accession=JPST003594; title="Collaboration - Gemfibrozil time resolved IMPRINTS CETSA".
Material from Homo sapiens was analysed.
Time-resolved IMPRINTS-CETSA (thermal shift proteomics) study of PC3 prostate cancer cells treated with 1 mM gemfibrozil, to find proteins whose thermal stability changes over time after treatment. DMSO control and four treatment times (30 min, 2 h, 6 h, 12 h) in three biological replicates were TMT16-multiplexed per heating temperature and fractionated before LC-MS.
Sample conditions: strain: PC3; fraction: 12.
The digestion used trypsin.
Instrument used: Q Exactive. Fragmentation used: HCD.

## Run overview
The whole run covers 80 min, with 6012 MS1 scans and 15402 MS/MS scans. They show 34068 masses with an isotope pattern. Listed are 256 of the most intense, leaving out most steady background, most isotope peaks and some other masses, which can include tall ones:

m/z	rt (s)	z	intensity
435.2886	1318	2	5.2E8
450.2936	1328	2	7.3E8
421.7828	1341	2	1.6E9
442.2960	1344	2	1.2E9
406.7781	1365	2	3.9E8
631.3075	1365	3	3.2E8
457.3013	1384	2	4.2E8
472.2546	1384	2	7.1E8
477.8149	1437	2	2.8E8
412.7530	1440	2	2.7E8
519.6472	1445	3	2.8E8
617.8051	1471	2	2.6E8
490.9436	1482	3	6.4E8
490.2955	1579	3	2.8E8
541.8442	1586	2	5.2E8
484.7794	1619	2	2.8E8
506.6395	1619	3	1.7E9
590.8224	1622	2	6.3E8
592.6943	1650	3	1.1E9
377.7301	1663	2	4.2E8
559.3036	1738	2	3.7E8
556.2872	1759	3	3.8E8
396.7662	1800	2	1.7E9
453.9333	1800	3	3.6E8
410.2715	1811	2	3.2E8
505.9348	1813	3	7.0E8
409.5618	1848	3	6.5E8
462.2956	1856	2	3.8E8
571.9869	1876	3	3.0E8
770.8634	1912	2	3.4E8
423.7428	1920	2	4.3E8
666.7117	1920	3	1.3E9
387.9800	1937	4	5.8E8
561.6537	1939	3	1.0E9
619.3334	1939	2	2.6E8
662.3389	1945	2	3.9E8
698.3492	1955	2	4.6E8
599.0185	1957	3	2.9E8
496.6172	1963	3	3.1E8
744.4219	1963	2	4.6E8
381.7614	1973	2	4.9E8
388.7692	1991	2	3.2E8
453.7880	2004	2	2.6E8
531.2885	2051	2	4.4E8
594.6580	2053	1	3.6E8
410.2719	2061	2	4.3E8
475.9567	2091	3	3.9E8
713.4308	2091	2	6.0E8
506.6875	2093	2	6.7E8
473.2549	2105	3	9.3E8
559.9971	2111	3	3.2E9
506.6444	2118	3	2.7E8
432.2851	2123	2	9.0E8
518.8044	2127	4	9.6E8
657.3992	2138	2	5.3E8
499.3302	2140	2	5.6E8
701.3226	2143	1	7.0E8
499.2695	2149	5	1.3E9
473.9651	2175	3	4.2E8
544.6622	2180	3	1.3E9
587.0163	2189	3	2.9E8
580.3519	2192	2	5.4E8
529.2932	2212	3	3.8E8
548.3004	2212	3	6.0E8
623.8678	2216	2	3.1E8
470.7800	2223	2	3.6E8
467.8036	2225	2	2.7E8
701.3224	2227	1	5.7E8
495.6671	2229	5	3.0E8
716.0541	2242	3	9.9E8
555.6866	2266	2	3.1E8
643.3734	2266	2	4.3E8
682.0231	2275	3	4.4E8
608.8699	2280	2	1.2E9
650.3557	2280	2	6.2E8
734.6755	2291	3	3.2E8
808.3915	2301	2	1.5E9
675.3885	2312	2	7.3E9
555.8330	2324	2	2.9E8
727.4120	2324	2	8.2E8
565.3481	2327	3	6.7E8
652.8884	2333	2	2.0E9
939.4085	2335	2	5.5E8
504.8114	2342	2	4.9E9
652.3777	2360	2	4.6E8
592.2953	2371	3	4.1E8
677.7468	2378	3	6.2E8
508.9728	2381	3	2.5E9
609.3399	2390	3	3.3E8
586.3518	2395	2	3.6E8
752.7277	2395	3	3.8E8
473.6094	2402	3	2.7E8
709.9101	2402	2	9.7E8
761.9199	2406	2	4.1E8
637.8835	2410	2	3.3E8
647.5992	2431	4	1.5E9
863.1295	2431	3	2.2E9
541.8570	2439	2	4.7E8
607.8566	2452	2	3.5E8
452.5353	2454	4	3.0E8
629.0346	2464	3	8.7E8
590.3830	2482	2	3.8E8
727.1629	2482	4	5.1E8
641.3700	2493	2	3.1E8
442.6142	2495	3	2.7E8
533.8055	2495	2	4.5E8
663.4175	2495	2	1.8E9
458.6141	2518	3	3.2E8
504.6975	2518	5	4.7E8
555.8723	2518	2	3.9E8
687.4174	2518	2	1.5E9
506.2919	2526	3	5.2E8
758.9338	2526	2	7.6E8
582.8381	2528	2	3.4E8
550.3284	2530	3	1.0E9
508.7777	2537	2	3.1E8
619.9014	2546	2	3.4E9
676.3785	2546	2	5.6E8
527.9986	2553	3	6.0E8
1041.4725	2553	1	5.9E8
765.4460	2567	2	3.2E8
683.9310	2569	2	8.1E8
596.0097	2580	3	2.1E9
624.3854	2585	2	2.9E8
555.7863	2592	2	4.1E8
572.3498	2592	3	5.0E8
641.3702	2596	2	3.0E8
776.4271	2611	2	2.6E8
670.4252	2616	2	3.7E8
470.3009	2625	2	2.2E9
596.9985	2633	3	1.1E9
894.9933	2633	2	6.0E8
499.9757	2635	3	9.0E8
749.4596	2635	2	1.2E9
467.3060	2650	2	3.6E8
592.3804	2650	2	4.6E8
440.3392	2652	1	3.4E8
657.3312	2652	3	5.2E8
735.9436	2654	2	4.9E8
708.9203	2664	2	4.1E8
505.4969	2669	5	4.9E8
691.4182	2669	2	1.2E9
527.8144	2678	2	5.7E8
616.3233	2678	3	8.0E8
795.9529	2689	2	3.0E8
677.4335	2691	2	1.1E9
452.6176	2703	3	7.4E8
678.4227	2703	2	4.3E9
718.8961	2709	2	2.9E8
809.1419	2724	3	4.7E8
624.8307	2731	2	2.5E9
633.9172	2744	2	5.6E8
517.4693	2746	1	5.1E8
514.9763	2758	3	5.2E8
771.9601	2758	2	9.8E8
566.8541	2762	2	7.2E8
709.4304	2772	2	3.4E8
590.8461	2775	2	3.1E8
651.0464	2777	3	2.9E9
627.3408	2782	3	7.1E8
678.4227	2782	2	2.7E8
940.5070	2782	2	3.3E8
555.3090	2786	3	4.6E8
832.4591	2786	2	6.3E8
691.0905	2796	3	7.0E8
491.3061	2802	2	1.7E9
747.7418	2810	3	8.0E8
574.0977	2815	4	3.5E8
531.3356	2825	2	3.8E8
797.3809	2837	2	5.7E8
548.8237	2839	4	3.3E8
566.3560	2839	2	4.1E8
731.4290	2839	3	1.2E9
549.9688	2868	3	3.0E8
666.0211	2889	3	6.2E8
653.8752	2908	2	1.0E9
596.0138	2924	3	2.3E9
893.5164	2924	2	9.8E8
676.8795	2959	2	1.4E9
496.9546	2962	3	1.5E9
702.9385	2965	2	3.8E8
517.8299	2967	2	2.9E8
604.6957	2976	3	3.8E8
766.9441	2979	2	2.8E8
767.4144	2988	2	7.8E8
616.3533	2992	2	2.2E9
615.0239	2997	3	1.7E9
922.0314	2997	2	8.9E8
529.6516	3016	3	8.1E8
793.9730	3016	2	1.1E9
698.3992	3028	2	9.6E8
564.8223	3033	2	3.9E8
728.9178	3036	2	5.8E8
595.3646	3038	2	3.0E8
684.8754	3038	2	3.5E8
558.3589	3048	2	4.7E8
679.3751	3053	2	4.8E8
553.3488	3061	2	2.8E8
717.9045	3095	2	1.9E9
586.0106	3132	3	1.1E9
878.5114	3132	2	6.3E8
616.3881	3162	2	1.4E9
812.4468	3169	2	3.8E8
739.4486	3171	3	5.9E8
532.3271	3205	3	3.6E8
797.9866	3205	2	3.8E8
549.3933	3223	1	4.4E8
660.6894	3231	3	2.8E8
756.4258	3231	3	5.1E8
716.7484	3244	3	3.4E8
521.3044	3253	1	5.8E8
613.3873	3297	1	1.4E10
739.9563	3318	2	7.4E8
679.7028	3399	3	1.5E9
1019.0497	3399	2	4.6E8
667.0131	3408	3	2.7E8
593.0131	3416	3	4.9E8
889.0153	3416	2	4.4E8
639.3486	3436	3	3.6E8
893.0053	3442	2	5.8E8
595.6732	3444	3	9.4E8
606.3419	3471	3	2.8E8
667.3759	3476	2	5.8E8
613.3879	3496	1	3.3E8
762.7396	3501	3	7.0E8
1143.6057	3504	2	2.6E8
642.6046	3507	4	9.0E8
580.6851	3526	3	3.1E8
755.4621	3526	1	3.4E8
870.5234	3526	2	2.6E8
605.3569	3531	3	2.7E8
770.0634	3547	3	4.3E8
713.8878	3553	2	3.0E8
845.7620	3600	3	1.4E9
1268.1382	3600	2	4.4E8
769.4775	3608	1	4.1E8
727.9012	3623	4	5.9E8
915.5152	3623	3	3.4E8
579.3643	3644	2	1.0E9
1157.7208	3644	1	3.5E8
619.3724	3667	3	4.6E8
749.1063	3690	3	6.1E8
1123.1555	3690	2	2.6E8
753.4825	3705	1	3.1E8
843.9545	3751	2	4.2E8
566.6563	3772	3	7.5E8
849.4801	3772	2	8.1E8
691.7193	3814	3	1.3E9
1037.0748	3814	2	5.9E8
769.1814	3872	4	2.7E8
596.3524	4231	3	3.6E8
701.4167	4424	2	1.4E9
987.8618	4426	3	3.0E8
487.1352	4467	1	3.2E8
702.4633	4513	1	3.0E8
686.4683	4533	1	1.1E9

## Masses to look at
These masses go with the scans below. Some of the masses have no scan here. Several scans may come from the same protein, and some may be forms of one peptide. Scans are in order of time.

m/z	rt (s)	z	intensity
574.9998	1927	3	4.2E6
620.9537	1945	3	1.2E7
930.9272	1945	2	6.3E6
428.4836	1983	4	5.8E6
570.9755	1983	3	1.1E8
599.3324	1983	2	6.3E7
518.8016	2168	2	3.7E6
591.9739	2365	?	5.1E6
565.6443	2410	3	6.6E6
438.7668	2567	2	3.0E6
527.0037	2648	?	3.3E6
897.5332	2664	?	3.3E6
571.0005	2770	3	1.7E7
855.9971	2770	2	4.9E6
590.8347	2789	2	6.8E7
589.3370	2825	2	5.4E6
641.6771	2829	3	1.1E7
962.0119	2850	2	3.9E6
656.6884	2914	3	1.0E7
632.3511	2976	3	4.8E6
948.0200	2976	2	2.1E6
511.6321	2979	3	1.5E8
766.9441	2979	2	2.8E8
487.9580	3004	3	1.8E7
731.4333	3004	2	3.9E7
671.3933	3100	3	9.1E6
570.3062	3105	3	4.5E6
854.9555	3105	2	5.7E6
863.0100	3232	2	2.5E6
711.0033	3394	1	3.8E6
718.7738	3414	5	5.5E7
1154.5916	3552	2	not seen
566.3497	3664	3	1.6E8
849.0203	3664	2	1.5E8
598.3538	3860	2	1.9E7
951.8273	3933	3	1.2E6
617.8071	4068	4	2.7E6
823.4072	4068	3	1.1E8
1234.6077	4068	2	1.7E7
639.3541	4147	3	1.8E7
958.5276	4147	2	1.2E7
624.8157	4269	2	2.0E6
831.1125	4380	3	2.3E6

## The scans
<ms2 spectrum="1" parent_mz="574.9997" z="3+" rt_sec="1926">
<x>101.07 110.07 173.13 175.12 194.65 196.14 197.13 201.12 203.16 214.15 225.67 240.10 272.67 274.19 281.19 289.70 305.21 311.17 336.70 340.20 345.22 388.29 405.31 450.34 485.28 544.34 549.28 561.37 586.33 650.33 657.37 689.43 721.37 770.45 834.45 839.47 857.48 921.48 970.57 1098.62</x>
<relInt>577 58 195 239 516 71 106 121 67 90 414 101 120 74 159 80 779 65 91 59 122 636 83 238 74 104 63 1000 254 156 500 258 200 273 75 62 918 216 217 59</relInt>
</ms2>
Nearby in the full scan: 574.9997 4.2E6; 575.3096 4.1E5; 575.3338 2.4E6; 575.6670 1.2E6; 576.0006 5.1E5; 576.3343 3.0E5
First choice: K(tmtpro)QQISLATQM(ox)VR
Estimated confidence: 85%
Could also be: (tmtpro)-KQQISLATQM(ox)VR (10%)
The doubt is over which residue is modified.
Fragment matches (first sequence):
101.07: Imm-Q
175.12: y1
272.67: b2-NH3²⁺
274.19: y2
281.19: b2²⁺
305.21: tag ion
336.70: b3-NH3²⁺
345.22: b3²⁺
405.31: a1
485.28: y4-CH4SO
544.34: b2-NH3
549.28: y4
561.37: b2
586.33: y5-CH4SO
650.33: y5
657.37: y6-CH4SO
689.43: b3
721.37: y6
770.45: y7-CH4SO
834.45: y7
857.48: y8-CH4SO
921.48: y8
970.57: y9-CH4SO
1098.62: y10-CH4SO

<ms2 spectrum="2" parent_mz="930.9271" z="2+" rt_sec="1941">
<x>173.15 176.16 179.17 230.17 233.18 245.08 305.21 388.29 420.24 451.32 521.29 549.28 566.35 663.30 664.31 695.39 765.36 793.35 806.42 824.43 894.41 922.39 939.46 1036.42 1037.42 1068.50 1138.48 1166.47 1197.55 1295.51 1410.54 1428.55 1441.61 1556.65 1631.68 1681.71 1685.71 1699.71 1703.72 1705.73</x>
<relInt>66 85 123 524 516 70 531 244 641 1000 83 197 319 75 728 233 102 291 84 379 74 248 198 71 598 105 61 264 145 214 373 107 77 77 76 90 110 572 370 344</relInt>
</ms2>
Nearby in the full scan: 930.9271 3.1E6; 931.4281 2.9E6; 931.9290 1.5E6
First choice: (tmtpro)-DEDEEDEEDK(tmtpro)
Estimated confidence: 99%
Fragment matches:
245.08: ED internal
305.21: tag ion
420.24: b1
451.32: y1
521.29: a2
549.28: b2
566.35: y2
664.31: b3
695.39: y3
765.36: a4
793.35: b4
806.42: y4-H2O
824.43: y4
894.41: a5
922.39: b5
939.46: y5
1037.42: b6
1068.50: y6
1138.48: a7
1166.47: b7
1197.55: y7
1295.51: b8
1410.54: b9
1441.61: y9

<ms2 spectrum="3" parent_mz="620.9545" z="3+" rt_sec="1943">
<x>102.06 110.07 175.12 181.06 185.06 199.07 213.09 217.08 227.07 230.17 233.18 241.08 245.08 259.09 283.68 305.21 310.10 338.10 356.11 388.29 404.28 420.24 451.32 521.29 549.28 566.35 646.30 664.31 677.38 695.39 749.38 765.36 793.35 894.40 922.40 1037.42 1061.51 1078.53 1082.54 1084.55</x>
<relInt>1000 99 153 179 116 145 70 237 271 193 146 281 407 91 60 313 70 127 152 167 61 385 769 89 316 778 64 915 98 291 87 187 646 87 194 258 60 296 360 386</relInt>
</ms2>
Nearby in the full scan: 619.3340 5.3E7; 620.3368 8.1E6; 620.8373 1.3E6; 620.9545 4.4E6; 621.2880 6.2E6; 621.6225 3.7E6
The same neutral mass as scan 2, at another charge and at about the same time. Recurring here: scan 2's b2, b3, b4, b5, b6, y1, y2 and y3.
First choice: (tmtpro)-DEDEEDEEDK(tmtpro)
Estimated confidence: 99%
Fragment matches:
102.06: Imm-E
217.08: ED-CO internal
227.07: ED-H2O internal
241.08: EE-H2O internal
245.08: ED internal
259.09: EE internal
283.68: y2²⁺
305.21: tag ion
420.24: b1
451.32: y1
521.29: a2
549.28: b2
566.35: y2
646.30: b3-H2O
664.31: b3
677.38: y3-H2O
695.39: y3
765.36: a4
793.35: b4
894.40: a5
922.40: b5
1037.42: b6

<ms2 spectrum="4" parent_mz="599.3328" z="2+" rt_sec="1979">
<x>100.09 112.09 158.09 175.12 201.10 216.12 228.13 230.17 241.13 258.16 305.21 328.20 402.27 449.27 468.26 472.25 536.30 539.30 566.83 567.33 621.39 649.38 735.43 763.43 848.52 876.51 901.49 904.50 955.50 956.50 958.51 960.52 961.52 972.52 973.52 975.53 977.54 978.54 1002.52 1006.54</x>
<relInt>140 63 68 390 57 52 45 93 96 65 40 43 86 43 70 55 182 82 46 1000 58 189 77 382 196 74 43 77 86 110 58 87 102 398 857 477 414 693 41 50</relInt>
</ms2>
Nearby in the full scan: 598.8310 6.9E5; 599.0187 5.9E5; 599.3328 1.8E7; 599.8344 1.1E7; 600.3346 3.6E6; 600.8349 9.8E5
First choice: (tmtpro)-GSSLNIM(ox)R
Estimated confidence: 99%
Fragment matches:
112.09: Imm-R-NH3
158.09: y1-NH3
175.12: y1
258.16: y2-CH4SO
305.21: tag ion
449.27: b2
536.30: b3
567.33: parent-CH4SO²⁺
621.39: a4
649.38: b4
735.43: a5
763.43: b5
848.52: a6
876.51: b6

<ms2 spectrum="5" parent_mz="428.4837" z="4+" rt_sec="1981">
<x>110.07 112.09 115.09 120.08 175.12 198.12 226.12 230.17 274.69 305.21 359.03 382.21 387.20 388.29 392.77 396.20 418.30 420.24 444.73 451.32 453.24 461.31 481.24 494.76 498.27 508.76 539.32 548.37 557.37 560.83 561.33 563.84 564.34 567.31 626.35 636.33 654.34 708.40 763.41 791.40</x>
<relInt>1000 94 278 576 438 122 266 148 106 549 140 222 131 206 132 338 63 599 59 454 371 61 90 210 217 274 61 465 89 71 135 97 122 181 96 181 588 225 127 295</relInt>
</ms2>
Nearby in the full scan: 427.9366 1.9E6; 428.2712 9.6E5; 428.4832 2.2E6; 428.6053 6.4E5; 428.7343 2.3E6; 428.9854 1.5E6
First choice: (tmtpro)-DFSHPQM(ox)PK(tmtpro)
Estimated confidence: 99%
Fragment matches:
110.07: Imm-H
120.08: Imm-F
198.12: PQ-CO internal
226.12: PQ internal
274.69: y2²⁺
305.21: tag ion
382.21: y7³⁺
387.20: b4-H2O²⁺
396.20: b4²⁺
420.24: b1
444.73: b5²⁺
451.32: y1
508.76: b6²⁺
539.32: a2
548.37: y2
567.31: b2
626.35: a3
636.33: b3-H2O
654.34: b3
763.41: a4
791.40: b4

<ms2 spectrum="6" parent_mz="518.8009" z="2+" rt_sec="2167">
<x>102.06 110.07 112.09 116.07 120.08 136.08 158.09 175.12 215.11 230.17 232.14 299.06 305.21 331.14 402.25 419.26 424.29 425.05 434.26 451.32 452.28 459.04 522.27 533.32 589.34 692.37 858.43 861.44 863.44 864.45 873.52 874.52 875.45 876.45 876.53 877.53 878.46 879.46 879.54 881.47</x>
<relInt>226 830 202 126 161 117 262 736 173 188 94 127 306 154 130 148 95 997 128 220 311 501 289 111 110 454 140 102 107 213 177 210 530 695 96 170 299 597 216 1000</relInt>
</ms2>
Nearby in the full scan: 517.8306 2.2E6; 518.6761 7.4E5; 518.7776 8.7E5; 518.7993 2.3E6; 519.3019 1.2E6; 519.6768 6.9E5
First choice: (tmtpro)-GC(cam)LGIGR
Estimated confidence: 90%
Fragment matches:
112.09: Imm-R-NH3
158.09: y1-NH3
175.12: y1
215.11: y2-NH3
232.14: y2
305.21: tag ion
402.25: y4
522.27: b2
692.37: b4

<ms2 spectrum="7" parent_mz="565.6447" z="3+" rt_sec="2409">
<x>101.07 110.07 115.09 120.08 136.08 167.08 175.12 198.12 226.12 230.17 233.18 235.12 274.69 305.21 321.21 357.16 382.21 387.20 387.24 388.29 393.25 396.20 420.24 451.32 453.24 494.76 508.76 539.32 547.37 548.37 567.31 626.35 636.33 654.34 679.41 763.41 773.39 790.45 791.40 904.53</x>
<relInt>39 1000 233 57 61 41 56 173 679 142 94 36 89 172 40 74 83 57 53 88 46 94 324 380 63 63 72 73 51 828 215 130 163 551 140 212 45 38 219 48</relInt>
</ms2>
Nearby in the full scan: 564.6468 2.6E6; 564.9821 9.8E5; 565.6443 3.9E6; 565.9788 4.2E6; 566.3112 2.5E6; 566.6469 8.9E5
Against scan 5, this peptide measures about 15.99 Da lighter. Recurring here: that scan's b2, b3, b4, b4²⁺, b6²⁺, y1, y2 and y2²⁺.
First choice: (tmtpro)-DFSHPQMPK(tmtpro)
Estimated confidence: 99%
Fragment matches:
101.07: Imm-Q
110.07: Imm-H
120.08: Imm-F
198.12: PQ-CO internal
226.12: PQ internal
235.12: HP internal
274.69: y2²⁺
305.21: tag ion
357.16: PQM internal
387.20: b4-H2O²⁺
396.20: b4²⁺
420.24: b1
451.32: y1
508.76: b6²⁺
539.32: a2
548.37: y2
567.31: b2
626.35: a3
636.33: b3-H2O
654.34: b3
679.41: y3
763.41: a4
773.39: b4-H2O
790.45: y4-NH3
791.40: b4
904.53: y5

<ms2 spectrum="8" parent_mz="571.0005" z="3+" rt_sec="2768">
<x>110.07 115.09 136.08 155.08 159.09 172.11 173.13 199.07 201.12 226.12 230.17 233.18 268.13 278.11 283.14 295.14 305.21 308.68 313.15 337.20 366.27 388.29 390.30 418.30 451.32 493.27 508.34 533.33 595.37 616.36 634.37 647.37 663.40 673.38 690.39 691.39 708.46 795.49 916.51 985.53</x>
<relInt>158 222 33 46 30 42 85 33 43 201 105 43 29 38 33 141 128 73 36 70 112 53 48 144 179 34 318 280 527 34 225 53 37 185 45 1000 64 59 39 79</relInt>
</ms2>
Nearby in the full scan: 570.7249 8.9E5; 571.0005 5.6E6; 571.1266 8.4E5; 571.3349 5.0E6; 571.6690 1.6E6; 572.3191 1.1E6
First choice: (tmtpro)-LDTGPQSLSGK(tmtpro)
Estimated confidence: 99%
Fragment matches:
155.08: GP internal
173.13: SL-CO internal
201.12: SL internal
226.12: PQ internal
283.14: GPQ internal
295.14: PQS-H2O internal
305.21: tag ion
313.15: PQS internal
390.30: a1
418.30: b1
451.32: y1
508.34: y2
533.33: b2
595.37: y3
616.36: b3-H2O
634.37: b3
663.40: a4
673.38: b4-H2O
691.39: b4
708.46: y4
795.49: y5
916.51: b6
985.53: b7-H2O

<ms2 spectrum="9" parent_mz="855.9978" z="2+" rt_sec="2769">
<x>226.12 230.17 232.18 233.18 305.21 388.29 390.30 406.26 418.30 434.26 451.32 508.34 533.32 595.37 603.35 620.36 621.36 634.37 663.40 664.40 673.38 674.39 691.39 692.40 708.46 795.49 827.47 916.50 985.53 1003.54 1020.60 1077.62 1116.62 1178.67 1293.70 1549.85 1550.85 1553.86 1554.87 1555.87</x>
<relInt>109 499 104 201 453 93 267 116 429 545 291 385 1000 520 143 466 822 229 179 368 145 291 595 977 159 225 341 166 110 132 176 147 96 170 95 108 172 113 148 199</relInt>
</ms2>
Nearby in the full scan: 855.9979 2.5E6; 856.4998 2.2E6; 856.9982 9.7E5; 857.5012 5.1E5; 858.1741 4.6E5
Same neutral mass as scan 8, in a different charge state and at about the same time. The peaks in common include scan 8's b3, b4, b6, y1, y2, y3, y4 and y5.
First choice: (tmtpro)-LDTGPQSLSGK(tmtpro)
Estimated confidence: 99%
Fragment matches:
226.12: PQ internal
305.21: tag ion
390.30: a1
418.30: b1
451.32: y1
508.34: y2
533.32: b2
595.37: y3
634.37: b3
663.40: a4
673.38: b4-H2O
691.39: b4
708.46: y4
795.49: y5
916.50: b6
985.53: b7-H2O
1003.54: b7
1020.60: y7
1077.62: y8
1116.62: b8
1178.67: y9
1293.70: y10

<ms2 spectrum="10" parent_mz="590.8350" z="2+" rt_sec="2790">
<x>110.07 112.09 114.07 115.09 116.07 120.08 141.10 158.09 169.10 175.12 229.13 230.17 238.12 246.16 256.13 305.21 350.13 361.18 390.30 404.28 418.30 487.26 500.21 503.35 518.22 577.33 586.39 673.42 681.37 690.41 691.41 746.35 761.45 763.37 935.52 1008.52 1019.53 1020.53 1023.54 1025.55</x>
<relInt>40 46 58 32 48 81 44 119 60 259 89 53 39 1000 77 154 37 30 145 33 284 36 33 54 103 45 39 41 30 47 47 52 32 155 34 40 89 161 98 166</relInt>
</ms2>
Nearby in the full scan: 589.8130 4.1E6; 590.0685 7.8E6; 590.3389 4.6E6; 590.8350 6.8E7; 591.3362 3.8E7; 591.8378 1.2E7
First choice: (tmtpro)-LPASFDAR
Estimated confidence: 99%
Fragment matches:
112.09: Imm-R-NH3
120.08: Imm-F
141.10: PA-CO internal
158.09: y1-NH3
169.10: PA internal
175.12: y1
229.13: y2-NH3
238.12: PAS-H2O internal
246.16: y2
256.13: PAS internal
305.21: tag ion
350.13: SFD internal
361.18: y3
390.30: a1
418.30: b1
518.22: PASFD internal
586.39: b3
673.42: b4
746.35: y7-NH3
763.37: y7
935.52: b6

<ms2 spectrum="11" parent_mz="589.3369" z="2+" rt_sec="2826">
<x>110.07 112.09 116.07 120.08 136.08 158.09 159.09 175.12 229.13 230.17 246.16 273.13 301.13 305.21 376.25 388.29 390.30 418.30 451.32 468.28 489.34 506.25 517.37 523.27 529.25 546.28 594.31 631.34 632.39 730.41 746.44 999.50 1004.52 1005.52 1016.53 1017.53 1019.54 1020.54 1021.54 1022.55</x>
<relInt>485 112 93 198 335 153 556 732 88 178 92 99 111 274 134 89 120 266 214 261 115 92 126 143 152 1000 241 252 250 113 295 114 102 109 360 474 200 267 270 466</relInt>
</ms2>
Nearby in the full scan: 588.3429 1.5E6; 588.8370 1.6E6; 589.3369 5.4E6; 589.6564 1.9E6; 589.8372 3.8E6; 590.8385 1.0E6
First choice: (tmtpro)-LVDNWAR
Estimated confidence: 99%
Fragment matches:
112.09: Imm-R-NH3
158.09: y1-NH3
159.09: Imm-W
175.12: y1
229.13: y2-NH3
246.16: y2
305.21: tag ion
390.30: a1
418.30: b1
517.37: b2
529.25: y4-NH3
546.28: y4
632.39: b3
746.44: b4

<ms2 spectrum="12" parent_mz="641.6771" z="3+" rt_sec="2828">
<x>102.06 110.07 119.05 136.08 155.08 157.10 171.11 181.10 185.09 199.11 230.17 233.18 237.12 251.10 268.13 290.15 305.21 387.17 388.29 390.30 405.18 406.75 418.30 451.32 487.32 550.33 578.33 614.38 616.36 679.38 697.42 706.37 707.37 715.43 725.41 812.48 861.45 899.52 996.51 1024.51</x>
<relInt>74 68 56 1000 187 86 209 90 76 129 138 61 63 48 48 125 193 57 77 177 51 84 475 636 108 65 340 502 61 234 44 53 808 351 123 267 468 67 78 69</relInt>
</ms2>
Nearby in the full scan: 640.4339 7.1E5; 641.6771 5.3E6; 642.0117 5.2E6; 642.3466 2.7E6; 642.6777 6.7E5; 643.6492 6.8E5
First choice: (tmtpro)-IC(cam)EPGYSPTYK(tmtpro)
Estimated confidence: 99%
Fragment matches:
102.06: Imm-E
136.08: Imm-Y
155.08: PG internal
157.10: SP-CO internal
171.11: PT-CO internal
181.10: PT-H2O internal
185.09: SP internal
199.11: PT internal
251.10: YS internal
305.21: tag ion
390.30: a1
405.18: PGYS internal
406.75: y4²⁺
418.30: b1
451.32: y1
550.33: a2
578.33: b2
614.38: y2
679.38: a3
697.42: y3-H2O
707.37: b3
715.43: y3
812.48: y4
861.45: b5
899.52: y5
996.51: a6
1024.51: b6

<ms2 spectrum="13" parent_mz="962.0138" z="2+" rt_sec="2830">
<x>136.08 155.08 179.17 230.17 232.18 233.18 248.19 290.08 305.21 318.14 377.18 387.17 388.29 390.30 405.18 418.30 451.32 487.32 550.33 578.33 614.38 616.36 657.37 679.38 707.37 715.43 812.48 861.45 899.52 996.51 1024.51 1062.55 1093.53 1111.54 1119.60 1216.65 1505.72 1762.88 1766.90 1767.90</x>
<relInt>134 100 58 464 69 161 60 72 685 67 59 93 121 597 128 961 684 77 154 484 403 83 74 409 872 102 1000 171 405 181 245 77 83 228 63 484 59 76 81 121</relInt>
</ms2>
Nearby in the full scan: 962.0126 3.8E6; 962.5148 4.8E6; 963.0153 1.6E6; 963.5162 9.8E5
The same neutral mass as scan 12, at another charge and at about the same time. Shared peaks include scan 12's b3, b5, b6, y1, y2, y3, y4 and y5.
First choice: (tmtpro)-IC(cam)EPGYSPTYK(tmtpro)
Estimated confidence: 99%
Fragment matches:
136.08: Imm-Y
155.08: PG internal
290.08: C(cam)E internal
305.21: tag ion
318.14: PGY internal
390.30: a1
405.18: PGYS internal
418.30: b1
451.32: y1
550.33: a2
578.33: b2
614.38: y2
679.38: a3
707.37: b3
715.43: y3
812.48: y4
861.45: b5
899.52: y5
996.51: a6
1024.51: b6
1093.53: b7-H2O
1111.54: b7
1119.60: y7
1216.65: y8
1505.72: y10

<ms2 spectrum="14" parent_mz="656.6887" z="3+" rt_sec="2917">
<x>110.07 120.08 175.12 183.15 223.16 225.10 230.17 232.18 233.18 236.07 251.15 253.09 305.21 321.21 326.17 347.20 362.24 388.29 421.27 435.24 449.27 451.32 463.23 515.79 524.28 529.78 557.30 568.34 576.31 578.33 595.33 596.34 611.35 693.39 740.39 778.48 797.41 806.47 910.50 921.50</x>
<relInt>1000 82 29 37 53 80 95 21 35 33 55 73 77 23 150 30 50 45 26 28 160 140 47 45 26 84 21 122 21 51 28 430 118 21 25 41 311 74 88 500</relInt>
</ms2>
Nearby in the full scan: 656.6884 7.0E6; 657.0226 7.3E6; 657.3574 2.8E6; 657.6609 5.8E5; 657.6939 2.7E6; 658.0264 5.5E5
First choice: (tmtpro)-GSFPLDHLGEC(cam)K(tmtpro)
Estimated confidence: 99%
Fragment matches:
110.07: Imm-H
120.08: Imm-F
223.16: HL-CO internal
225.10: DH-CO internal
251.15: HL internal
253.09: DH internal
305.21: tag ion
326.17: PLD internal
362.24: b1
421.27: a2
449.27: b2
451.32: y1
463.23: PLDH internal
524.28: y6²⁺
529.78: b7²⁺
568.34: a3
576.31: PLDHL internal
578.33: b3-H2O
596.34: b3
611.35: y2
693.39: b4
740.39: y3
778.48: a5
797.41: y4
806.47: b5
910.50: y5
921.50: b6

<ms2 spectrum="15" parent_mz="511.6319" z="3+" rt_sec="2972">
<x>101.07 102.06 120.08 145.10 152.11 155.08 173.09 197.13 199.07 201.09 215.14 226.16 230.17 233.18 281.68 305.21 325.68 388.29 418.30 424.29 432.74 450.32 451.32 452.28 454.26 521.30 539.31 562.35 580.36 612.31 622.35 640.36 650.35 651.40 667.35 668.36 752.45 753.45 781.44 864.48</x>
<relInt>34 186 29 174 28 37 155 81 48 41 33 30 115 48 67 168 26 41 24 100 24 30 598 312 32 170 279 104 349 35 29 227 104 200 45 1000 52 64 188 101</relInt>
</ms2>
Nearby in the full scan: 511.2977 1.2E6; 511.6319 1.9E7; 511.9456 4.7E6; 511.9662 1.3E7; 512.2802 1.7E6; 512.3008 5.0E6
First choice: (tmtpro)-FSELTAEK(tmtpro)
Estimated confidence: 99%
Fragment matches:
102.06: Imm-E
120.08: Imm-F
145.10: TA-CO internal
155.08: TA-H2O internal
173.09: TA internal
197.13: LT-H2O internal
201.09: AE internal
215.14: LT internal
226.16: y1²⁺
281.68: y2-H2O²⁺
305.21: tag ion
424.29: a1
451.32: y1
452.28: b1
521.30: b2-H2O
539.31: b2
562.35: y2-H2O
580.36: y2
640.36: a3
650.35: b3-H2O
651.40: y3
668.36: b3
752.45: y4
753.45: a4
781.44: b4
864.48: b5-H2O

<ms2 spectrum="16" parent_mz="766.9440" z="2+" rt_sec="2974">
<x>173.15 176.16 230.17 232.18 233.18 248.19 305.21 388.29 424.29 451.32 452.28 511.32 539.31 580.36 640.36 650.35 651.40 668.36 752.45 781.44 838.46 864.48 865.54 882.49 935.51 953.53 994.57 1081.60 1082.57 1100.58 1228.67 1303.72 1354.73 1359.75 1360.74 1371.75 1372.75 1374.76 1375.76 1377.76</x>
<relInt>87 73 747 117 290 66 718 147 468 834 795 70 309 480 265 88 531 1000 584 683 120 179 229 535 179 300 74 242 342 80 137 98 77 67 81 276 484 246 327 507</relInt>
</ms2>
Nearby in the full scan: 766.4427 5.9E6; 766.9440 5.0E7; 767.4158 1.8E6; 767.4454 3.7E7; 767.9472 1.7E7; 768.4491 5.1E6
Same neutral mass as scan 15, at another charge and at about the same time. Shared peaks include scan 15's b1, b2, b3, b4, y1, y2, y3 and y4.
First choice: (tmtpro)-FSELTAEK(tmtpro)
Estimated confidence: 99%
Fragment matches:
305.21: tag ion
424.29: a1
451.32: y1
452.28: b1
511.32: a2
539.31: b2
580.36: y2
640.36: a3
650.35: b3-H2O
651.40: y3
668.36: b3
752.45: y4
781.44: b4
864.48: b5-H2O
865.54: y5
882.49: b5
935.51: b6-H2O
953.53: b6
994.57: y6
1081.60: y7
1082.57: b7

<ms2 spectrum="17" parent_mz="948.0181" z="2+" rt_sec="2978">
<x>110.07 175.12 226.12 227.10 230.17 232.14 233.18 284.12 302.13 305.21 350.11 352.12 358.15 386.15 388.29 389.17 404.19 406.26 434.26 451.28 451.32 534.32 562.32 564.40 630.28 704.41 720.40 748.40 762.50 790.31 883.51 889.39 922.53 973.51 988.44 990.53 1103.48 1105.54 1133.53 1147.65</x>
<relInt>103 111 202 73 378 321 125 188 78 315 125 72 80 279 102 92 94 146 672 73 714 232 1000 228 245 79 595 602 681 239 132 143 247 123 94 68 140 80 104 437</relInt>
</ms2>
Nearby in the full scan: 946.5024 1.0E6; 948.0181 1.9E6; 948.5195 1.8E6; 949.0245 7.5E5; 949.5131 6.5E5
First choice: (tmtpro)-EQWPQC(cam)PTIK(tmtpro)
Estimated confidence: 99%
Fragment matches:
226.12: PQ internal
305.21: tag ion
386.15: PQC(cam) internal
406.26: a1
434.26: b1
451.32: y1
534.32: a2
562.32: b2
564.40: y2
720.40: a3
748.40: b3
762.50: y4
922.53: y5
973.51: b5
1105.54: a6
1133.53: b6
1147.65: y7

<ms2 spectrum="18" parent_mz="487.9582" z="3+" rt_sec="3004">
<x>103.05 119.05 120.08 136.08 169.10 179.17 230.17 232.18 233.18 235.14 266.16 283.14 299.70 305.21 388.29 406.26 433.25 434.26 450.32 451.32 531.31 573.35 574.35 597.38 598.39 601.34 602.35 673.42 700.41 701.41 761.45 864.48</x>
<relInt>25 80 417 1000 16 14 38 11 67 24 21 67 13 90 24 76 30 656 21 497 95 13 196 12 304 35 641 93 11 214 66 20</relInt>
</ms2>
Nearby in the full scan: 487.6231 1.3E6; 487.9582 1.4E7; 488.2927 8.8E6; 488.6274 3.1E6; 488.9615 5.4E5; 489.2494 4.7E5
First choice: (tmtpro)-EPAVYFK(tmtpro)
Estimated confidence: 99%
Fragment matches:
120.08: Imm-F
136.08: Imm-Y
169.10: PA internal
299.70: y2²⁺
305.21: tag ion
406.26: a1
434.26: b1
451.32: y1
531.31: b2
574.35: a3
598.39: y2
602.35: b3
673.42: a4
701.41: b4
761.45: y3
864.48: b5

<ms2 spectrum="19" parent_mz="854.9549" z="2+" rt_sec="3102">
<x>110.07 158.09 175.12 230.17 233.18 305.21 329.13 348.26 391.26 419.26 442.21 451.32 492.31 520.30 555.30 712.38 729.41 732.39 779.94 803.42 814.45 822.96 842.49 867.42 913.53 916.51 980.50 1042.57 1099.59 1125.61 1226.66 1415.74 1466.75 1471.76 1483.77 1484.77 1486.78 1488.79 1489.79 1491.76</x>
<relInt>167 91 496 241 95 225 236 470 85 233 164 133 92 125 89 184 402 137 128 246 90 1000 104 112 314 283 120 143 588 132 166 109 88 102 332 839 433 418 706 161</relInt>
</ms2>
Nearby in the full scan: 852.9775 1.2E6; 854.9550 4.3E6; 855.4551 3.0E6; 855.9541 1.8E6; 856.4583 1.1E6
First choice: (tmtpro)-NTM(ox)EALPAC(cam)LLR
Estimated confidence: 99%
Fragment matches:
158.09: y1-NH3
175.12: y1
305.21: tag ion
329.13: PAC(cam) internal
391.26: a1
419.26: b1
442.21: LPAC(cam) internal
492.31: a2
520.30: b2
555.30: PAC(cam)LL internal
712.38: y6-NH3
729.41: y6
732.39: b4-CH4SO
803.42: b5-CH4SO
822.96: parent-CH4SO²⁺
842.49: y7
867.42: b5
913.53: y8
916.51: b6-CH4SO
980.50: b6
1042.57: y9
1125.61: y10-CH4SO
1226.66: y11-CH4SO

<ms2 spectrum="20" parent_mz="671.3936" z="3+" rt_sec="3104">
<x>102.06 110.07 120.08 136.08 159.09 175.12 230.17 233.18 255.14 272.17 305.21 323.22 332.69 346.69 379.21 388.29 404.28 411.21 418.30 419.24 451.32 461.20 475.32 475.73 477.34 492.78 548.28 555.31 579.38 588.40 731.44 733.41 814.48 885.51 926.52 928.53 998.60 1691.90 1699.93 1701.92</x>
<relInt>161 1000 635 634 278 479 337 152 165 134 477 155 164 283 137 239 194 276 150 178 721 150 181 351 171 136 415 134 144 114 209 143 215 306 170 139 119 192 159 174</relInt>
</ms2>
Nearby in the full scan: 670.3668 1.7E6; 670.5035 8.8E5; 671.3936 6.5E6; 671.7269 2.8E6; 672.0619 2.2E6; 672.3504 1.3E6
First choice: (tmtpro)-GLIEVK(tmtpro)TDEFPR
Estimated confidence: 98%
Fragment matches:
102.06: Imm-E
120.08: Imm-F
175.12: y1
255.14: y2-NH3
272.17: y2
305.21: tag ion
419.24: y3
475.32: b2
548.28: y4
588.40: b3

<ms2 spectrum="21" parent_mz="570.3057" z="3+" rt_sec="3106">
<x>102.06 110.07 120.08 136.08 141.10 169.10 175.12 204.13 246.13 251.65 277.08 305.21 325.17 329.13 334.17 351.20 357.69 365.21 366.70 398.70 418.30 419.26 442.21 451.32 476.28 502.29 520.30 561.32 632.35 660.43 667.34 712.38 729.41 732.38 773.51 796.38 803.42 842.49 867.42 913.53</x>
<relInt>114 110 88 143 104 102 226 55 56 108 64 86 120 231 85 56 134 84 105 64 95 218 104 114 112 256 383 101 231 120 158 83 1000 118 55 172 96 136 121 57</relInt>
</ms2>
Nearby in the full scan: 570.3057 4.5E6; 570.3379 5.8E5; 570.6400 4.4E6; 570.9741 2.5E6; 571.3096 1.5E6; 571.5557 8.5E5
The same neutral mass as scan 19, in a different charge state and at about the same time. The peaks in common include that scan's b1, b2, b5, y1, y6, y7 and y8.
First choice: (tmtpro)-NTM(ox)EALPAC(cam)LLR
Estimated confidence: 99%
Fragment matches:
102.06: Imm-E
141.10: PA-CO internal
169.10: PA internal
175.12: y1
277.08: M(ox)E internal
305.21: tag ion
329.13: PAC(cam) internal
365.21: y6²⁺
419.26: b1
442.21: LPAC(cam) internal
502.29: b2-H2O
520.30: b2
561.32: y4
632.35: y5
667.34: b3
712.38: y6-NH3
729.41: y6
732.38: b4-CH4SO
796.38: b4
803.42: b5-CH4SO
842.49: y7
867.42: b5
913.53: y8

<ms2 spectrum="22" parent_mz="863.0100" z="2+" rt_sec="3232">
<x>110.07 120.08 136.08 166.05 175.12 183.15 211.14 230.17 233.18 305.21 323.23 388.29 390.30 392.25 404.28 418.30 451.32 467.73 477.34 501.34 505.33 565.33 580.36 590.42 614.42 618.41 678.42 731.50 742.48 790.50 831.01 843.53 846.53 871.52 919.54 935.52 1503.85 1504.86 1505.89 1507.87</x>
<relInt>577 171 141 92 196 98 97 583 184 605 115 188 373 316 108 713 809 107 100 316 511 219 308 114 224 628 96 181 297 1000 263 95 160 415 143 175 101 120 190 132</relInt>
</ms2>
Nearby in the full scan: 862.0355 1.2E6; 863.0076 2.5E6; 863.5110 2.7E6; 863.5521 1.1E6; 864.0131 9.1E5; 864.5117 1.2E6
First choice: (tmtpro)-LM(ox)LQEPLEK(tmtpro)
Estimated confidence: 99%
Fragment matches:
305.21: tag ion
390.30: a1
418.30: b1
451.32: y1
501.34: b2-CH4SO
565.33: b2
580.36: y2
614.42: b3-CH4SO
678.42: b3
742.48: b4-CH4SO
790.50: y4
831.01: parent-CH4SO²⁺
871.52: b5-CH4SO
919.54: y5
935.52: b5

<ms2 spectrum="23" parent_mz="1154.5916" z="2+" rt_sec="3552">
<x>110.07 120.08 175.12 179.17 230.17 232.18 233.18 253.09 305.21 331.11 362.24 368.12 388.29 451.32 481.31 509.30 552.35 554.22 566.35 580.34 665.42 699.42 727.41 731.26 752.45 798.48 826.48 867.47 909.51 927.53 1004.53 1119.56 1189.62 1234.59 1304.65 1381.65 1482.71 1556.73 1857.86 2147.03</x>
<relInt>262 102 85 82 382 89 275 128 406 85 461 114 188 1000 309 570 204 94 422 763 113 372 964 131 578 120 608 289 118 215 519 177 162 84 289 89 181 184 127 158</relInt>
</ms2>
First choice: (tmtpro)-GFAFVTFDDHDSVDK(tmtpro)
Estimated confidence: 99%
Fragment matches:
110.07: Imm-H
120.08: Imm-F
253.09: DH internal
305.21: tag ion
362.24: b1
368.12: DDH internal
451.32: y1
481.31: a2
509.30: b2
552.35: a3
566.35: y2
580.34: b3
665.42: y3
699.42: a4
727.41: b4
752.45: y4
798.48: a5
826.48: b5
867.47: y5
909.51: b6-H2O
927.53: b6
1004.53: y6
1119.56: y7
1189.62: b8
1234.59: y8
1304.65: b9
1381.65: y9
1482.71: y10
1556.73: b11
1857.86: b14

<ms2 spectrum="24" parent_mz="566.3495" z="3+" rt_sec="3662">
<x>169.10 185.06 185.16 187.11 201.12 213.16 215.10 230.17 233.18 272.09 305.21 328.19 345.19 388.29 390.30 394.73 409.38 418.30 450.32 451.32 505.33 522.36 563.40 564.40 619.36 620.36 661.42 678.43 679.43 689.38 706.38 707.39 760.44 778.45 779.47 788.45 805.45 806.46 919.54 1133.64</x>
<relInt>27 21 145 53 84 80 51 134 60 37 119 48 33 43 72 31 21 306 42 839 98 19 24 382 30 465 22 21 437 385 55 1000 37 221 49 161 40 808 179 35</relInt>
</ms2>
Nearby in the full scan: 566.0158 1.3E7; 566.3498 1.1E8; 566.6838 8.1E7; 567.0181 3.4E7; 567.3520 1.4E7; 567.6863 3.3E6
First choice: (tmtpro)-ISDSVLVDIK(tmtpro)
Estimated confidence: 99%
Fragment matches:
169.10: SV-H2O internal
185.16: VL-CO internal
187.11: SV internal
213.16: VL internal
215.10: VD internal
305.21: tag ion
328.19: LVD internal
390.30: a1
418.30: b1
451.32: y1
505.33: b2
564.40: y2
620.36: b3
661.42: y3-H2O
679.43: y3
689.38: b4-H2O
707.39: b4
788.45: b5-H2O
806.46: b5
919.54: b6
1133.64: b8

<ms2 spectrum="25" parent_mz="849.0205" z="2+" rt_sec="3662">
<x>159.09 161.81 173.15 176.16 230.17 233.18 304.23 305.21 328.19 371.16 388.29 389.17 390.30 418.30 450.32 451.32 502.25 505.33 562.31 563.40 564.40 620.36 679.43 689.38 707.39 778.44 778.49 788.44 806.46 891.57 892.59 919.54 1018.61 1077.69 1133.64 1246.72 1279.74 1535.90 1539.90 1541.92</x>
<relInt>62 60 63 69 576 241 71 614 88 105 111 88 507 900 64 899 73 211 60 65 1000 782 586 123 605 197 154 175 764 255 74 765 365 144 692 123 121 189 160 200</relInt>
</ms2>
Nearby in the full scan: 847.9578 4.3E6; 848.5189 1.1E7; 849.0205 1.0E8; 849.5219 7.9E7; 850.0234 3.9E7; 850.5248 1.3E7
Same neutral mass as scan 24, at another charge and at about the same time. The peaks in common include that scan's b3, b4, b5, b6, b8, y1, y2 and y3.
First choice: (tmtpro)-ISDSVLVDIK(tmtpro)
Estimated confidence: 99%
Fragment matches:
305.21: tag ion
328.19: LVD internal
389.17: SDSV internal
390.30: a1
418.30: b1
451.32: y1
505.33: b2
564.40: y2
620.36: b3
679.43: y3
689.38: b4-H2O
707.39: b4
778.49: y4
788.44: b5-H2O
806.46: b5
919.54: b6
1018.61: b7
1077.69: y7
1133.64: b8
1246.72: b9
1279.74: y9

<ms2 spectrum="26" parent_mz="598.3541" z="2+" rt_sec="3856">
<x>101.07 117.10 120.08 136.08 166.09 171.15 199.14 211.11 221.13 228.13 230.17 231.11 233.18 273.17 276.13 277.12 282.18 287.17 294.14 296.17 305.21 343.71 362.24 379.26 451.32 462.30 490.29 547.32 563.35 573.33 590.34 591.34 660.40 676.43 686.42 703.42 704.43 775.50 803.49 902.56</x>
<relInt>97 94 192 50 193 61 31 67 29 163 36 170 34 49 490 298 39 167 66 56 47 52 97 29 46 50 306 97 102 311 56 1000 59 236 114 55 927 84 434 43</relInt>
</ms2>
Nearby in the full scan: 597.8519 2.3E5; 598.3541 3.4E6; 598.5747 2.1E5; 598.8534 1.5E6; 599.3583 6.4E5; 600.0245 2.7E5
First choice: (tmtpro)-GQTLVVQF
Estimated confidence: 99%
Fragment matches:
101.07: Imm-Q
120.08: Imm-F
166.09: y1
171.15: VV-CO internal
199.14: VV internal
228.13: VQ internal
276.13: y2-H2O
277.12: y2-NH3
294.14: y2
305.21: tag ion
362.24: b1
462.30: a2
490.29: b2
563.35: a3
573.33: b3-H2O
591.34: b3
676.43: a4
686.42: b4-H2O
704.43: b4
775.50: a5
803.49: b5
902.56: b6

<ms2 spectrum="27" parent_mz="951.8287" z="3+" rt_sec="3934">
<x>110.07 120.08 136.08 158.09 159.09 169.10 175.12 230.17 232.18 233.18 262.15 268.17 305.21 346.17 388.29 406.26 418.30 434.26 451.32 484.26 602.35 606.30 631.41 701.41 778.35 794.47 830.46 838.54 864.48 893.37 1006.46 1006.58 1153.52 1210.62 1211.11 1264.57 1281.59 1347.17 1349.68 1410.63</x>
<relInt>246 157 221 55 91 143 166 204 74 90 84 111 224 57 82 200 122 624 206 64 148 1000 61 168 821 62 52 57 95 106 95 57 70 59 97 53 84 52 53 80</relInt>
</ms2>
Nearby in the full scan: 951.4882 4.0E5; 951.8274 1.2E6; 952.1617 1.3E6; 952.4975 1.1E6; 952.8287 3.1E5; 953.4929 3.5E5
Against scan 18, the neutral mass is about 1391.61 Da heavier. Recurring here: that scan's b1, b3, b4 and b5.
First choice: (tmtpro)-EPAVYFK(tmtpro)EQFLDGDGWTSR
Estimated confidence: 99%
Fragment matches:
120.08: Imm-F
136.08: Imm-Y
158.09: y1-NH3
159.09: Imm-W
169.10: PA internal
175.12: y1
262.15: y2
268.17: PAV internal
305.21: tag ion
346.17: y3-NH3
406.26: a1
434.26: b1
602.35: b3
606.30: y5
701.41: b4
778.35: y7
864.48: b5
893.37: y8
1006.46: y9
1153.52: y10
1210.62: y18²⁺
1211.11: y18²⁺ isotope
1281.59: y11
1410.63: y12

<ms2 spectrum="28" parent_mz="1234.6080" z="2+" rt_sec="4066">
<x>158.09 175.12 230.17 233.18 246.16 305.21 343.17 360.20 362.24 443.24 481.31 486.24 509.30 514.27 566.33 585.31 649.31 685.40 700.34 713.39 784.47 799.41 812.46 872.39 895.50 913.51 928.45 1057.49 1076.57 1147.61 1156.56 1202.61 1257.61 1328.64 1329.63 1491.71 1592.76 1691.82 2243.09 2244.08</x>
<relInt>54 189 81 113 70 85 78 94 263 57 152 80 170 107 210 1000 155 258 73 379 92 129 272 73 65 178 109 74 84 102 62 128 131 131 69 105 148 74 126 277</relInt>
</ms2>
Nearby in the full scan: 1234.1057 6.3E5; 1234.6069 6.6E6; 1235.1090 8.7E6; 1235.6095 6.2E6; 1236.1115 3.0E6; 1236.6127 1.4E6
First choice: (tmtpro)-GFGFVTYATVEEVDAAM(ox)NAR
Estimated confidence: 99%
Fragment matches:
158.09: y1-NH3
175.12: y1
246.16: y2
305.21: tag ion
343.17: y3-NH3
360.20: y3
362.24: b1
443.24: y4-CH4SO
481.31: a2
509.30: b2
514.27: y5-CH4SO
566.33: b3
585.31: y6-CH4SO
649.31: y6
685.40: a4
700.34: y7-CH4SO
713.39: b4
784.47: a5
799.41: y8-CH4SO
812.46: b5
895.50: b6-H2O
913.51: b6
928.45: y9-CH4SO
1057.49: y10-CH4SO
1076.57: b7
1147.61: b8
1156.56: y11-CH4SO
1202.61: parent-CH4SO²⁺
1257.61: y12-CH4SO
1328.64: y13-CH4SO
1491.71: y14-CH4SO
1592.76: y15-CH4SO
1691.82: y16-CH4SO

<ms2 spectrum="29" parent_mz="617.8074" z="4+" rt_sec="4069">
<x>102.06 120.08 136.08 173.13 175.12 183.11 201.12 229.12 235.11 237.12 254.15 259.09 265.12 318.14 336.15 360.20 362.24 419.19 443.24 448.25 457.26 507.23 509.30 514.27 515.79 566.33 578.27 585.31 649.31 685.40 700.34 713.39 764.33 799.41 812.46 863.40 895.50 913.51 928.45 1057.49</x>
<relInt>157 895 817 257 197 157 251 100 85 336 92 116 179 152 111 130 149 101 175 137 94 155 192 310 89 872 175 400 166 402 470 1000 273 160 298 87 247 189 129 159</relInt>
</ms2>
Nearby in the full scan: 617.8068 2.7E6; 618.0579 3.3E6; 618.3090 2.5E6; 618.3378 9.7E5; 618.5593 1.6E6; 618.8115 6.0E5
Same neutral mass as scan 28, at another charge and at about the same time. Shared peaks include that scan's b2, b3, b4, b5, b6, y1, y3 and y6.
First choice: (tmtpro)-GFGFVTYATVEEVDAAM(ox)NAR
Estimated confidence: 99%
Fragment matches:
102.06: Imm-E
120.08: Imm-F
136.08: Imm-Y
173.13: VT-CO internal
175.12: y1
183.11: VT-H2O internal
201.12: VT internal
229.12: VE internal
235.11: YA internal
237.12: TY-CO internal
259.09: EE internal
265.12: TY internal
318.14: TYA-H2O internal
336.15: TYA internal
360.20: y3
362.24: b1
443.24: y4-CH4SO
507.23: y4
509.30: b2
514.27: y5-CH4SO
566.33: b3
578.27: y5
585.31: y6-CH4SO
649.31: y6
685.40: a4
700.34: y7-CH4SO
713.39: b4
764.33: y7
799.41: y8-CH4SO
812.46: b5
863.40: y8
895.50: b6-H2O
913.51: b6
928.45: y9-CH4SO
1057.49: y10-CH4SO

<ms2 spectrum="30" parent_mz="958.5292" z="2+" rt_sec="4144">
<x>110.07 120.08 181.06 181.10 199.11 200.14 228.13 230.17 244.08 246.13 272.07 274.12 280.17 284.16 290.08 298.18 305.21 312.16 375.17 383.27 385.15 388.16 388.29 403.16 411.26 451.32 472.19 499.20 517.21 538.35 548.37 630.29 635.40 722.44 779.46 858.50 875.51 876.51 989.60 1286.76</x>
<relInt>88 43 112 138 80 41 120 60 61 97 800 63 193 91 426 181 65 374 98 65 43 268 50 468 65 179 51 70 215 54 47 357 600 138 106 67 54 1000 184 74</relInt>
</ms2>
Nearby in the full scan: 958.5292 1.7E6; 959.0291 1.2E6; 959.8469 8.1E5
First choice: (ac)-SC(cam)INLPTVLPGSPSK(tmtpro)
Estimated confidence: 99%
Fragment matches:
181.10: PT-H2O internal
199.11: PT internal
200.14: IN-CO internal
228.13: IN internal
246.13: C(cam)I-CO internal
272.07: b2-H2O
274.12: C(cam)I internal
280.17: PTV-H2O internal
290.08: b2
298.18: PTV internal
305.21: tag ion
375.17: a3
385.15: b3-H2O
388.16: C(cam)IN internal
403.16: b3
411.26: LPTV internal
451.32: y1
499.20: b4-H2O
517.21: b4
538.35: y2
630.29: b5
635.40: y3
722.44: y4
779.46: y5
858.50: y6-H2O
876.51: y6
989.60: y7
1286.76: y10

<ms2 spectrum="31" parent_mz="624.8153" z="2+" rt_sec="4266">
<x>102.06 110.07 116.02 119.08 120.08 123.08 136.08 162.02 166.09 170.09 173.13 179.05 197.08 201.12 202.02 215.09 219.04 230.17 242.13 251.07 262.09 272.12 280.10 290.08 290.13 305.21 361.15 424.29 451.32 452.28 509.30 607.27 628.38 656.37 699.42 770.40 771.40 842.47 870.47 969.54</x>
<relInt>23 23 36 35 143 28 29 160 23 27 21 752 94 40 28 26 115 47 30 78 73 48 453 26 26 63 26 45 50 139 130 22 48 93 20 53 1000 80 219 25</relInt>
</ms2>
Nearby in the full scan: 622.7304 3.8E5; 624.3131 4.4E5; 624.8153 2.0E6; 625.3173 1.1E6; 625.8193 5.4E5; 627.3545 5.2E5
First choice: (tmtpro)-FGFDVVTC(cam)
Estimated confidence: 99%
Fragment matches:
120.08: Imm-F
173.13: VT-CO internal
179.05: y1
201.12: VT internal
262.09: y2-H2O
280.10: y2
305.21: tag ion
361.15: y3-H2O
424.29: a1
452.28: b1
509.30: b2
628.38: a3
656.37: b3
771.40: b4
842.47: a5
870.47: b5
969.54: b6

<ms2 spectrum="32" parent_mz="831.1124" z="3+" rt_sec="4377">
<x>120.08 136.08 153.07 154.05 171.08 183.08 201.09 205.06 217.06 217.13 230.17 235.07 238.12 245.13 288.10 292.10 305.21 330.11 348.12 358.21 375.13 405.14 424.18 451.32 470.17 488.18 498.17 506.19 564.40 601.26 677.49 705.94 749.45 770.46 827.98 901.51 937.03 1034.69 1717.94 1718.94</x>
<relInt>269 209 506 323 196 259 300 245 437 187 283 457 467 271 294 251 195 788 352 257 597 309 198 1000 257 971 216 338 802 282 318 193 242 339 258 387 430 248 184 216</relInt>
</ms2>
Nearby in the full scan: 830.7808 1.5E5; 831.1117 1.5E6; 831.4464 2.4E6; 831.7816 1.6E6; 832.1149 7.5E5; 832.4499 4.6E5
First choice: (ac)-ASM(ox)GTLAFDEYGRPFLIIK(tmtpro)
Estimated confidence: 99%
Fragment matches:
120.08: Imm-F
136.08: Imm-Y
183.08: b2-H2O
201.09: b2
205.06: M(ox)G internal
217.06: SM(ox)-H2O internal
217.13: PF-CO internal
235.07: SM(ox) internal
245.13: PF internal
292.10: SM(ox)G internal
305.21: tag ion
330.11: b3-H2O
348.12: b3
358.21: PFL internal
405.14: b4
451.32: y1
488.18: b5-H2O
506.19: b5
564.40: y2
601.26: b6-H2O
677.49: y3
705.94: y9²⁺
770.46: y10²⁺
827.98: y11²⁺
901.51: y12²⁺
937.03: y13²⁺
1034.69: y6

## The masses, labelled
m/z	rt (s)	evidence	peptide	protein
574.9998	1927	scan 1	K(tmtpro)QQISLATQM(ox)VR (site uncertain)	CCT5
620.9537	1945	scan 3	(tmtpro)-DEDEEDEEDK(tmtpro)	CALR
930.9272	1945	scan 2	(tmtpro)-DEDEEDEEDK(tmtpro)	CALR
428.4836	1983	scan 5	(tmtpro)-DFSHPQM(ox)PK(tmtpro)	CCT5
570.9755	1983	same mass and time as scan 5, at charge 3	(tmtpro)-DFSHPQM(ox)PK(tmtpro)	CCT5
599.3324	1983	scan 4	(tmtpro)-GSSLNIM(ox)R	FN3KRP
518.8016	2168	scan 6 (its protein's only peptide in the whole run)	(tmtpro)-GC(cam)LGIGR	RCC1L (or a close relative) (rests on one peptide)
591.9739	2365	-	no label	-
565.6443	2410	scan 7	(tmtpro)-DFSHPQMPK(tmtpro)	CCT5
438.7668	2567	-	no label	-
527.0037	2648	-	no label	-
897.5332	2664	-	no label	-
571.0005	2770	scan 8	(tmtpro)-LDTGPQSLSGK(tmtpro)	GTF2F1
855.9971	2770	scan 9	(tmtpro)-LDTGPQSLSGK(tmtpro)	GTF2F1
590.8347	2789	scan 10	(tmtpro)-LPASFDAR	CTSB
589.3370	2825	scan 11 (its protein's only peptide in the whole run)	(tmtpro)-LVDNWAR	WNK1 (rests on one peptide)
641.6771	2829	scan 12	(tmtpro)-IC(cam)EPGYSPTYK(tmtpro)	CTSB
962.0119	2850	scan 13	(tmtpro)-IC(cam)EPGYSPTYK(tmtpro)	CTSB
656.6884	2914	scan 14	(tmtpro)-GSFPLDHLGEC(cam)K(tmtpro)	COX19
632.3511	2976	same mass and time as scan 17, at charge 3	(tmtpro)-EQWPQC(cam)PTIK(tmtpro)	CTSB
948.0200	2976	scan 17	(tmtpro)-EQWPQC(cam)PTIK(tmtpro)	CTSB
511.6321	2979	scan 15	(tmtpro)-FSELTAEK(tmtpro)	CCT5
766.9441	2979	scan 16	(tmtpro)-FSELTAEK(tmtpro)	CCT5
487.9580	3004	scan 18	(tmtpro)-EPAVYFK(tmtpro)	CALR
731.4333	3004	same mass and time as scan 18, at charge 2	(tmtpro)-EPAVYFK(tmtpro)	CALR
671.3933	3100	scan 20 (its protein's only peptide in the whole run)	(tmtpro)-GLIEVK(tmtpro)TDEFPR	ACAT2 (rests on one peptide)
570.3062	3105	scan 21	(tmtpro)-NTM(ox)EALPAC(cam)LLR	TK1
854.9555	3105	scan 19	(tmtpro)-NTM(ox)EALPAC(cam)LLR	TK1
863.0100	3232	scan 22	(tmtpro)-LM(ox)LQEPLEK(tmtpro)	COX19
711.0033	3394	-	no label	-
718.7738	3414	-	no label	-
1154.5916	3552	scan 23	(tmtpro)-GFAFVTFDDHDSVDK(tmtpro)	HNRNPA1 (or a close relative)
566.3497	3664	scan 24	(tmtpro)-ISDSVLVDIK(tmtpro)	CCT5
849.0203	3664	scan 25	(tmtpro)-ISDSVLVDIK(tmtpro)	CCT5
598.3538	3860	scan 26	(tmtpro)-GQTLVVQF	CALR
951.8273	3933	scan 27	(tmtpro)-EPAVYFK(tmtpro)EQFLDGDGWTSR	CALR
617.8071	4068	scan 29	(tmtpro)-GFGFVTYATVEEVDAAM(ox)NAR	HNRNPA1 (or a close relative)
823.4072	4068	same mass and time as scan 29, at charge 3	(tmtpro)-GFGFVTYATVEEVDAAM(ox)NAR	HNRNPA1 (or a close relative)
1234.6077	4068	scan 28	(tmtpro)-GFGFVTYATVEEVDAAM(ox)NAR	HNRNPA1 (or a close relative)
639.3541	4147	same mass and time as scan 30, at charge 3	(ac)-SC(cam)INLPTVLPGSPSK(tmtpro)	TK1
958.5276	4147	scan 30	(ac)-SC(cam)INLPTVLPGSPSK(tmtpro)	TK1
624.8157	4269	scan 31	(tmtpro)-FGFDVVTC(cam)	FN3KRP
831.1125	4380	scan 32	(ac)-ASM(ox)GTLAFDEYGRPFLIIK(tmtpro)	CCT5

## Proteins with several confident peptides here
- Scans 1, 5, 7, 15, 16, 24, 25 and 32: 5 peptides of T-complex protein 1 subunit epsilon (CCT5, P48643). These scans cover residues 2-20, 151-160, 233-241, 345-352 and 514-525 of its 541 residues.
- Scans 2, 3, 18, 26 and 27: 4 peptides of Calreticulin (CALR, P27797). These scans cover residues 18-36, 88-95 and 392-401 of its 417 residues.
- Scans 4 and 31: 2 peptides of Ketosamine-3-kinase (FN3KRP, Q9HA64). These scans cover residues 143-150 and 298-305 of its 309 residues.
- Scans 10, 12, 13 and 17: 3 peptides of Cathepsin B (CTSB, P07858). These scans cover residues 80-97 and 210-220 of its 339 residues.
- Scans 14 and 22: 2 peptides of Cytochrome c oxidase assembly protein COX19 (COX19, Q49B96). These scans cover residues 20-31 and 67-75 of its 90 residues.
- Scans 19, 21 and 30: 2 peptides of Thymidine kinase, cytosolic (TK1, P04183). These scans cover residues 2-16 and 71-82 of its 234 residues.
- Scans 23, 28 and 29: 2 peptides of Heterogeneous nuclear ribonucleoprotein A1 (HNRNPA1, P09651). These scans cover residues 56-75 and 147-161 of its 372 residues. Each could also come from a close relative.